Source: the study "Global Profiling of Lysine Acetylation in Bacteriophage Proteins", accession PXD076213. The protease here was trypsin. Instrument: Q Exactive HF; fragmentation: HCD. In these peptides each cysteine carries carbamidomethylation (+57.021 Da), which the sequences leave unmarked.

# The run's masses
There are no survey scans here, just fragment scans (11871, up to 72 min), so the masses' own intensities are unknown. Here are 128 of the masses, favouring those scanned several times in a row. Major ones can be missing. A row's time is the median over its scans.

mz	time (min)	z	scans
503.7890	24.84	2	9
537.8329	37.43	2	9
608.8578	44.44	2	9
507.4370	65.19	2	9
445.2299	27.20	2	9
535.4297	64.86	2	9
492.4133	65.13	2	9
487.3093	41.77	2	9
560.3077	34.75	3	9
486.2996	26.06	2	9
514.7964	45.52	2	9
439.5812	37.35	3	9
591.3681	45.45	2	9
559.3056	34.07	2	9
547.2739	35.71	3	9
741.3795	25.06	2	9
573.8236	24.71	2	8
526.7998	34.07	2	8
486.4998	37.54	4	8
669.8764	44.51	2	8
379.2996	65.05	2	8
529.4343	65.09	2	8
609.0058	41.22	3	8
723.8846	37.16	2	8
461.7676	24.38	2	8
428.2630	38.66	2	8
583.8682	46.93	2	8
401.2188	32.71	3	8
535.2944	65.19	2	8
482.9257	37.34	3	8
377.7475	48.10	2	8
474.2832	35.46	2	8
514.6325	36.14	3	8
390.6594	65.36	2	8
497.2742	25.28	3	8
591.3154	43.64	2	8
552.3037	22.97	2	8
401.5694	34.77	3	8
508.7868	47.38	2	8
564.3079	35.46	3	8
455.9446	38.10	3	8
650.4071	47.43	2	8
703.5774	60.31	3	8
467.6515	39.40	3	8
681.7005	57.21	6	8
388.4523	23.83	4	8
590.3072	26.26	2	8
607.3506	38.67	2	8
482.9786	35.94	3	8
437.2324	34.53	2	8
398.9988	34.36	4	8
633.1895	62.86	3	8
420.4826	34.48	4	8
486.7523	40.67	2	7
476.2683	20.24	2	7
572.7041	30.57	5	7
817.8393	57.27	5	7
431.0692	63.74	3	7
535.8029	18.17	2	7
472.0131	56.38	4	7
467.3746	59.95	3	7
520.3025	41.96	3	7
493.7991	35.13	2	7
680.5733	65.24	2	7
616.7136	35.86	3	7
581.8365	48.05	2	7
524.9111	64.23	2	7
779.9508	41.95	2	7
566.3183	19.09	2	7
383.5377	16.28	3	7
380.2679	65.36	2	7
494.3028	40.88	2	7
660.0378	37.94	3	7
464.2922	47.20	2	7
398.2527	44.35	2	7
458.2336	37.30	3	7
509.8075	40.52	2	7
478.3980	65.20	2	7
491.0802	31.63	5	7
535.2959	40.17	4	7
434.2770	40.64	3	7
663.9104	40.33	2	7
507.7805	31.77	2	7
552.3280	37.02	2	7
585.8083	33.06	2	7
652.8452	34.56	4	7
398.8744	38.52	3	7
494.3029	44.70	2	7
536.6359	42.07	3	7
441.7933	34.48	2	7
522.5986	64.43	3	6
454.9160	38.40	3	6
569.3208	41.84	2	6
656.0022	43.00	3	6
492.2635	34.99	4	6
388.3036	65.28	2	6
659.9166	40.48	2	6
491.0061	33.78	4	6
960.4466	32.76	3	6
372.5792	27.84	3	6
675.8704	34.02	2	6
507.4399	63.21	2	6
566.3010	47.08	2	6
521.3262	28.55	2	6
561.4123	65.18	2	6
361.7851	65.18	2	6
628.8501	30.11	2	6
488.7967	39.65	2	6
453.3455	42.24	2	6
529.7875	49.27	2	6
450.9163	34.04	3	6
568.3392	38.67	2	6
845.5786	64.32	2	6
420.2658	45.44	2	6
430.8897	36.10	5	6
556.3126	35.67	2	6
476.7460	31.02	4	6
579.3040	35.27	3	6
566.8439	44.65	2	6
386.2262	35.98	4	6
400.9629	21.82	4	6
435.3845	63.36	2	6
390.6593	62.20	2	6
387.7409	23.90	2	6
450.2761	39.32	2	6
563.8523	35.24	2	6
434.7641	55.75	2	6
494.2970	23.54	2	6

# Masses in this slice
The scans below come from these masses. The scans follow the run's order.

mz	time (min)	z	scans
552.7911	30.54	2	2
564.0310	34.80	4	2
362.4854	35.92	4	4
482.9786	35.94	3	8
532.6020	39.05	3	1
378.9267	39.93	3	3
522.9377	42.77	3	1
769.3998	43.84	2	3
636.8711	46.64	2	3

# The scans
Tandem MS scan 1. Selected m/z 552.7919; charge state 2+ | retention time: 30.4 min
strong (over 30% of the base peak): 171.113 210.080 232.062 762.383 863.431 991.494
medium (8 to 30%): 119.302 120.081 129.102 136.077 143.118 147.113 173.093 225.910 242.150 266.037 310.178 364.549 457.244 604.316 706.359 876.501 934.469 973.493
Ranking:
#1 LGATGTFFYK [99%]
Assigned peaks:
ion	m/z
imm(F)	120.081
y1-H2O	129.102
imm(Y)	136.077
a2	143.118
y1	147.113
b2	171.113
int. AT	173.093
b3	242.150
y2	310.178
y3	457.244
y4	604.316
y6	762.383
y7	863.431
y8	934.469
y9	991.494

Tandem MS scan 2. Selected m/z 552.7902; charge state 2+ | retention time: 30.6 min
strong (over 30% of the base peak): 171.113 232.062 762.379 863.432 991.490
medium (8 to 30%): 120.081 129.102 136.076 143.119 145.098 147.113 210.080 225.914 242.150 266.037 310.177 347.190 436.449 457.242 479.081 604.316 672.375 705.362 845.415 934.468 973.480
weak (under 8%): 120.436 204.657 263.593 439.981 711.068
Same precursor as scan 1 and at about the same time. Recurring here: that scan's y1, y2, y3, y4, y6, y7, y8 and y9.
Ranking:
#1 LGATGTFFYK [99%]
Assigned peaks:
ion	m/z
imm(F)	120.081
y1-H2O	129.102
imm(Y)	136.076
a2	143.119
y1	147.113
b2	171.113
b3	242.150
y2	310.177
y3	457.242
y4	604.316
y5	705.362
y6	762.379
y7-H2O	845.415
y7	863.432
y8	934.468
y9-H2O	973.480
y9	991.490

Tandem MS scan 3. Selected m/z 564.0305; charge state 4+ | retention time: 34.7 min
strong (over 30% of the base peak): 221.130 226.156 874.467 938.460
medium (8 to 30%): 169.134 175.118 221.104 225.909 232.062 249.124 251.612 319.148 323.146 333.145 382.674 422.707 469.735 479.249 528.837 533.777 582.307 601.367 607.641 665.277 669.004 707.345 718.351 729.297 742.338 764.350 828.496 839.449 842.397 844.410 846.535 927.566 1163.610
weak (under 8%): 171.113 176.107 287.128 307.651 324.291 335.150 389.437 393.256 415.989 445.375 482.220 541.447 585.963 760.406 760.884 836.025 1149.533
Ranking:
#1 TFANHYNELPKPVLM(ox)FCR [99%]
Assigned peaks:
ion	m/z
y1	175.118
a2	221.130
b2	249.124
int. ANH	323.146
y2	335.150
y7²⁺	469.735
y3	482.220
y8²⁺	533.777
y9²⁺	582.307
y16³⁺	669.004
y5	742.338
int. PVLM(ox)FC	764.350
y7-CH4SO	874.467
y7	938.460
y9	1163.610

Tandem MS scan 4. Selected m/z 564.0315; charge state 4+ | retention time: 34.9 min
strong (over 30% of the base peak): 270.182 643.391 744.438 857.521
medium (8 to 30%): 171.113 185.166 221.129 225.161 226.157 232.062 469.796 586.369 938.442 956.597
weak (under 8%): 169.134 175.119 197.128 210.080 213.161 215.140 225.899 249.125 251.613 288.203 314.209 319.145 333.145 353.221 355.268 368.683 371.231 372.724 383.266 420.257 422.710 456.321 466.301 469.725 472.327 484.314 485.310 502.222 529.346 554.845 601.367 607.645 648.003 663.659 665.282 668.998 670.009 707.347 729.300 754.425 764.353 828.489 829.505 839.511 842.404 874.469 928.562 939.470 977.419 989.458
The same precursor as scan 3 and at about the same time. The peaks in common include scan 3's b2, y1, y7, y7²⁺ and y16³⁺.
Ranking:
#1 TFANHYNELPKPVLM(ox)FCR [60%]
Assigned peaks:
ion	m/z
y1	175.119
a2	221.129
b2	249.125
y7²⁺	469.725
y16³⁺	668.998
y7	938.442
b8	977.419
Likely co-fragmented peptide: GLVLTGGGALLR (2+, m/z 563.85): b2 171.113, b3 270.182, y2 288.203, b4 383.266, y4 472.327, b5 484.314, y5 529.346, y6 586.369, y7 643.391, y8 744.438, y9 857.521

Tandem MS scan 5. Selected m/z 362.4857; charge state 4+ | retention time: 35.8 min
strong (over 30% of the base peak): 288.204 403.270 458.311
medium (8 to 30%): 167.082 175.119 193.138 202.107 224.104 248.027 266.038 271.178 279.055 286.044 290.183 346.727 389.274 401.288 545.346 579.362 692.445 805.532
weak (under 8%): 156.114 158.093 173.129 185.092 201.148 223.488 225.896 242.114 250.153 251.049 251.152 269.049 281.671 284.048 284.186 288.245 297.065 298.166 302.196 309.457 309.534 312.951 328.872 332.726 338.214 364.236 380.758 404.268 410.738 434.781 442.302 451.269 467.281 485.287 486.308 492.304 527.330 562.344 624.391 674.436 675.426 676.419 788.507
Ranking:
#1 KTVLHLIPSGILR [99%]
Assigned peaks:
ion	m/z
y1-NH3	158.093
int. PS-H2O	167.082
y1	175.119
int. PS	185.092
y3²⁺	201.148
int. PSG-H2O	224.104
int. PSG	242.114
int. LH	251.152
y2-NH3	271.178
b5-NH3²⁺	281.671
y2	288.204
b5²⁺	290.183
b6-NH3²⁺	338.214
b6²⁺	346.727
int. LHL	364.236
y3	401.288
b7²⁺	403.270
y8²⁺	434.781
b4	442.302
int. TVLH	451.269
y4	458.311
b9-H2O²⁺	486.308
y5-H2O	527.330
y5	545.346
b5	579.362
y6-H2O	624.391
b6-H2O	674.436
b6-NH3	675.426
b6	692.445
b7-NH3	788.507
b7	805.532

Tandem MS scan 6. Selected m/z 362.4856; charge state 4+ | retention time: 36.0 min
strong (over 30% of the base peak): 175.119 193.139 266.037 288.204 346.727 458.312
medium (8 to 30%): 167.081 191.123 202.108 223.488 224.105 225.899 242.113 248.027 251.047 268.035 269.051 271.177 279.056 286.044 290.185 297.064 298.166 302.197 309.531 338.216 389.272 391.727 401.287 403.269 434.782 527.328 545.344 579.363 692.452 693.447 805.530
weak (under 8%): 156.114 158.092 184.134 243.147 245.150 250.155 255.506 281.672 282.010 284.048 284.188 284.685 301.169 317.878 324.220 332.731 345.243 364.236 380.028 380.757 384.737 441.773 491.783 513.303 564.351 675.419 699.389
The same precursor as scan 5 and at about the same time. Recurring here: scan 5's b7, b7²⁺, y1, y2, y3, y4, y5 and y8²⁺.
Ranking:
#1 KTVLHLIPSGILR [99%]
Assigned peaks:
ion	m/z
y1-NH3	158.092
y1	175.119
int. PSG-H2O	224.105
int. PSG	242.113
y2-NH3	271.177
b5-NH3²⁺	281.672
y2	288.204
b5²⁺	290.185
b6-NH3²⁺	338.216
b6²⁺	346.727
int. LHL	364.236
y3	401.287
b7²⁺	403.269
y8²⁺	434.782
y4	458.312
y5-H2O	527.328
y5	545.344
b5	579.363
b6-NH3	675.419
b6	692.452
b7	805.530

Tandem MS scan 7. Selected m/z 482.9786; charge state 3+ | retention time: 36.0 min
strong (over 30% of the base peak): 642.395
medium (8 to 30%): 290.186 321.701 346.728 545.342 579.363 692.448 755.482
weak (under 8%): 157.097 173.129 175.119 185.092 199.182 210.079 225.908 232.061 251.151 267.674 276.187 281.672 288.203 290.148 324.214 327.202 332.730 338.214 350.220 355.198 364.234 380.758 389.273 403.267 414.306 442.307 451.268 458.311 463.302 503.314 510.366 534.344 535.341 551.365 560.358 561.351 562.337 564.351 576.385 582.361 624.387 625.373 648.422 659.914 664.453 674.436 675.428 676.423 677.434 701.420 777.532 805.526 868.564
Same neutral mass as scan 5, in a different charge state and at about the same time. Recurring here: scan 5's b6, b6²⁺, b7, b7²⁺, y1, y2, y4 and y5.
Ranking:
#1 KTVLHLIPSGILR [99%]
Assigned peaks:
ion	m/z
int. PS-CO	157.097
y1	175.119
int. PS	185.092
int. LH	251.151
b5-NH3²⁺	281.672
y2	288.203
b5²⁺	290.186
y6²⁺	321.701
b6-NH3²⁺	338.214
b6²⁺	346.728
int. VLH	350.220
int. IPSG	355.198
int. LHL	364.234
b7²⁺	403.267
a4	414.306
b4	442.307
int. TVLH	451.268
y4	458.311
int. VLHL	463.302
y9²⁺	503.314
y5	545.342
a5	551.365
b5-H2O	561.351
b5-NH3	562.337
b5	579.363
y6-H2O	624.387
y6-NH3	625.373
y6	642.395
y12²⁺	659.914
a6	664.453
b6-H2O	674.436
b6	692.448
y7	755.482
a7	777.532
b7	805.526
y8	868.564

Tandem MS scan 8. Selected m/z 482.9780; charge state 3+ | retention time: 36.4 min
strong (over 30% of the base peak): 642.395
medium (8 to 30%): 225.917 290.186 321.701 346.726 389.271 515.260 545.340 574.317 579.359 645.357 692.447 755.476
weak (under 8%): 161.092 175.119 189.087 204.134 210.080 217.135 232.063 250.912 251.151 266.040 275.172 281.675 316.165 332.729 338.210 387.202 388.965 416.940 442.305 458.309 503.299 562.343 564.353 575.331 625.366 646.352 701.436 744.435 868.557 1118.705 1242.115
Same neutral mass as scan 6, at another charge and at about the same time. Shared peaks include that scan's b5, b5²⁺, b6, b6²⁺, y1, y4 and y5.
Ranking:
#1 KTVLHLIPSGILR [99%]
Assigned peaks:
ion	m/z
y1	175.119
int. LH	251.151
b5-NH3²⁺	281.675
b5²⁺	290.186
y6²⁺	321.701
b6-NH3²⁺	338.210
b6²⁺	346.726
b4	442.305
y4	458.309
y5	545.340
b5	579.359
y6-NH3	625.366
y6	642.395
b6	692.447
y7	755.476
y8	868.557
y10	1118.705

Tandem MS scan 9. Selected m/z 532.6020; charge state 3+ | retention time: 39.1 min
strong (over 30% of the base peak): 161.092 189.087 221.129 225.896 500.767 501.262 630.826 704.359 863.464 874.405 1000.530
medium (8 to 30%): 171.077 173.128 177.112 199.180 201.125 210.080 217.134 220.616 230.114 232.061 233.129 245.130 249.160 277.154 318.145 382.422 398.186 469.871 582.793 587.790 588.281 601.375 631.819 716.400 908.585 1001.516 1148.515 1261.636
Ranking:
#1 STFPYHFDLNNLK [99%]
Assigned peaks:
ion	m/z
a2	161.092
b2-H2O	171.077
b2	189.087
int. FP-CO	217.134
int. FP	245.130
b3-H2O	318.145
int. PYH	398.186
y8²⁺	500.767
y5	601.375
y10²⁺	630.826
y11²⁺	704.359
y6	716.400
y7	863.464
y8	1000.530

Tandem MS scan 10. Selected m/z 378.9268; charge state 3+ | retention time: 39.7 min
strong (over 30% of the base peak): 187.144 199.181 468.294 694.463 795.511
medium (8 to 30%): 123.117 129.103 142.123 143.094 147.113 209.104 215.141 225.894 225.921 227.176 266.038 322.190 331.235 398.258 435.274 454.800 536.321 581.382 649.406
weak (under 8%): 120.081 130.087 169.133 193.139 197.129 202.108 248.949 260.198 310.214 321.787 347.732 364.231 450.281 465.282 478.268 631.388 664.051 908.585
Ranking:
#1 IILTLIHALK [99%]
Assigned peaks:
ion	m/z
y1-H2O	129.103
y1-NH3	130.087
y1	147.113
int. LT-CO	187.144
int. LT-H2O	197.129
a2	199.181
int. HA	209.104
int. LT	215.141
b2	227.176
y2	260.198
int. IHA	322.190
y3	331.235
y6²⁺	347.732
y7²⁺	398.258
int. LIHA	435.274
y4-H2O	450.281
y8²⁺	454.800
int. TLIH	465.282
y4	468.294
y5	581.382
y6	694.463
y7	795.511

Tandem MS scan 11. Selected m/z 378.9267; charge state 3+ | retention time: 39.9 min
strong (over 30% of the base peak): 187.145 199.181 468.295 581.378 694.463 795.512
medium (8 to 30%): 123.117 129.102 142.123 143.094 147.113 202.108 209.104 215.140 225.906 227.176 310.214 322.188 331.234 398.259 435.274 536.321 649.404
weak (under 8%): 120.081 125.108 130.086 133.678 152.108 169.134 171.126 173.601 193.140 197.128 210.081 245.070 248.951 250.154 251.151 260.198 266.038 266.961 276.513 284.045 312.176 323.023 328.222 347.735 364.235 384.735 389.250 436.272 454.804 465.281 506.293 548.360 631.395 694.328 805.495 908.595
The same precursor as scan 10 and at about the same time. Recurring here: that scan's y3, y4, y5, y6, y6²⁺, y7, y7²⁺ and y8²⁺.
Ranking:
#1 IILTLIHALK [99%]
Assigned peaks:
ion	m/z
y1-H2O	129.102
y1-NH3	130.086
y1	147.113
int. LT-CO	187.145
int. LT-H2O	197.128
a2	199.181
int. HA	209.104
int. LT	215.140
b2	227.176
int. IH	251.151
y2	260.198
int. ILT-H2O	310.214
int. IHA	322.188
int. ILT	328.222
y3	331.234
y6²⁺	347.735
int. LIH	364.235
y7-H2O²⁺	389.250
y7²⁺	398.259
int. LIHA	435.274
y8²⁺	454.804
int. TLIH	465.281
y4	468.295
y5	581.378
y6	694.463
y7	795.512
y8	908.595

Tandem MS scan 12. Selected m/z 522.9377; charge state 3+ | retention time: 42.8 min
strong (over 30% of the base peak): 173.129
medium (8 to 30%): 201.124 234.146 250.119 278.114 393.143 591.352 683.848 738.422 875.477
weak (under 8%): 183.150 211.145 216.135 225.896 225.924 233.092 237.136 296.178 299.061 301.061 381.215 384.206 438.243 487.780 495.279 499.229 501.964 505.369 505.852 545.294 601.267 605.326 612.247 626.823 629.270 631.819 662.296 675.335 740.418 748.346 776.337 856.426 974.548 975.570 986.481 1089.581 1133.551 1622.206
Ranking:
#1 SLNYDVHFPLFSK [99%]
Assigned peaks:
ion	m/z
a2	173.129
int. PL-CO	183.150
b2	201.124
int. PL	211.145
y2-H2O	216.135
y2	234.146
int. VH	237.136
int. NY-CO	250.119
int. NY	278.114
y5²⁺	296.178
y3	381.215
int. VHF	384.206
int. NYD	393.143
y7²⁺	438.243
y8²⁺	487.780
int. DVHF	499.229
y9²⁺	545.294
y5	591.352
y10²⁺	626.823
y11-NH3²⁺	675.335
y11²⁺	683.848
y6	738.422
y7	875.477
y8	974.548
y9	1089.581

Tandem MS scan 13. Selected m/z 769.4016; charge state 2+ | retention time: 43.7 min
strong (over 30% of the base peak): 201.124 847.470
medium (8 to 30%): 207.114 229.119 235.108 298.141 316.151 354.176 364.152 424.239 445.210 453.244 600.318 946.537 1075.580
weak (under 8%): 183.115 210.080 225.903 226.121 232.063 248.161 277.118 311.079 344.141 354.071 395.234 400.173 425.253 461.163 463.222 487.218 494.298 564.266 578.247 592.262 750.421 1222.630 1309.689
Ranking:
#1 DISFEVPGAQVFTK [99%]
Assigned peaks:
ion	m/z
a2	201.124
int. SF-CO	207.114
int. PGA	226.121
b2	229.119
int. SF	235.108
y2	248.161
int. FE	277.118
b3-H2O	298.141
b3	316.151
int. PGAQ	354.176
int. SFE	364.152
y3	395.234
y8²⁺	424.239
b4-H2O	445.210
int. PGAQV	453.244
b4	463.222
y4	494.298
a5	564.266
b5	592.262
int. PGAQVF	600.318
y7	750.421
y8	847.470
y9	946.537
y10	1075.580
y12	1309.689

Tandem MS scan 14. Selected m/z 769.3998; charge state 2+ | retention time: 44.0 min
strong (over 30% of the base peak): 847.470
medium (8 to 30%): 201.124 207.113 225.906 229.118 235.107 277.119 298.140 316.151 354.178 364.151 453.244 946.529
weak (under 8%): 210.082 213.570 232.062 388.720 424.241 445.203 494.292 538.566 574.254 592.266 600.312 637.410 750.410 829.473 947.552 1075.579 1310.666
Same precursor as scan 13 and at about the same time. Shared peaks include scan 13's b3, b5, y4, y7, y8, y8²⁺, y9 and y10.
Ranking:
#1 DISFEVPGAQVFTK [99%]
Assigned peaks:
ion	m/z
a2	201.124
int. SF-CO	207.113
b2	229.118
int. SF	235.107
int. FE	277.119
b3-H2O	298.140
b3	316.151
int. PGAQ	354.178
int. SFE	364.151
y8²⁺	424.241
b4-H2O	445.203
int. PGAQV	453.244
y4	494.292
b5-H2O	574.254
b5	592.266
int. PGAQVF	600.312
y7	750.410
y8-H2O	829.473
y8	847.470
y9	946.529
y10	1075.579

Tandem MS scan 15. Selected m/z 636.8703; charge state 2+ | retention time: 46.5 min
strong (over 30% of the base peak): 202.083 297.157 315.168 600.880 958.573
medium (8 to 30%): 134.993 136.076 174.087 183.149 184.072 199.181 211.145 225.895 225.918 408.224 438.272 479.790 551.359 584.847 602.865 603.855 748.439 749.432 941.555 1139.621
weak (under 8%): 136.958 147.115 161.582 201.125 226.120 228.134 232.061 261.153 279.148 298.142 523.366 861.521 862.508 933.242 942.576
Ranking:
#1 NSLPIINIFNK [99%]
Assigned peaks:
ion	m/z
y1	147.115
a2	174.087
int. LP-CO	183.149
b2-H2O	184.072
int. SL	201.125
b2	202.083
int. LP	211.145
int. IN	228.134
y2	261.153
b3-H2O	297.157
b3-NH3	298.142
b3	315.168
y3	408.224
int. PIIN	438.272
y8²⁺	479.790
int. PIINI	551.359
y6	748.439
y7	861.521
y8-NH3	941.555
y8	958.573

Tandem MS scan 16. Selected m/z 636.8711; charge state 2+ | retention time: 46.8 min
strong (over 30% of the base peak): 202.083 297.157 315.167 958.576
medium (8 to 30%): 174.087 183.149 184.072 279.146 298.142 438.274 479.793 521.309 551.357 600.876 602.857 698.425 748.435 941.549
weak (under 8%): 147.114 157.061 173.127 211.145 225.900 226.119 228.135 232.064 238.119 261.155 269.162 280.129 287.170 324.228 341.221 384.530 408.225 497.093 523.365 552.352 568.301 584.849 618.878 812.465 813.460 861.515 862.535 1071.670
The same precursor as scan 15 and at about the same time. Shared peaks include that scan's b3, y1, y2, y3, y6, y7, y8 and y8²⁺.
Ranking:
#1 NSLPIINIFNK [99%]
Assigned peaks:
ion	m/z
y1	147.114
a2	174.087
int. LP-CO	183.149
b2-H2O	184.072
b2	202.083
int. LP	211.145
int. IN	228.135
y2	261.155
a3	287.170
b3-H2O	297.157
b3-NH3	298.142
b3	315.167
int. LPI	324.228
int. IIN	341.221
y3	408.225
int. PIIN	438.274
y8²⁺	479.793
y4	521.309
int. PIINI	551.357
int. PIINIF	698.425
y6	748.435
y7	861.515
y8-NH3	941.549
y8	958.576
y9	1071.670

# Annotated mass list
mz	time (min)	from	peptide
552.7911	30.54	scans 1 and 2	LGATGTFFYK
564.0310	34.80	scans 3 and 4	TFANHYNELPKPVLM(ox)FCR
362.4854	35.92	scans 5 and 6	KTVLHLIPSGILR
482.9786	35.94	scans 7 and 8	KTVLHLIPSGILR
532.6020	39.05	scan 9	STFPYHFDLNNLK
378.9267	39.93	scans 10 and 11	IILTLIHALK
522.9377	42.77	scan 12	SLNYDVHFPLFSK
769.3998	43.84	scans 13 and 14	DISFEVPGAQVFTK
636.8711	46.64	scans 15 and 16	NSLPIINIFNK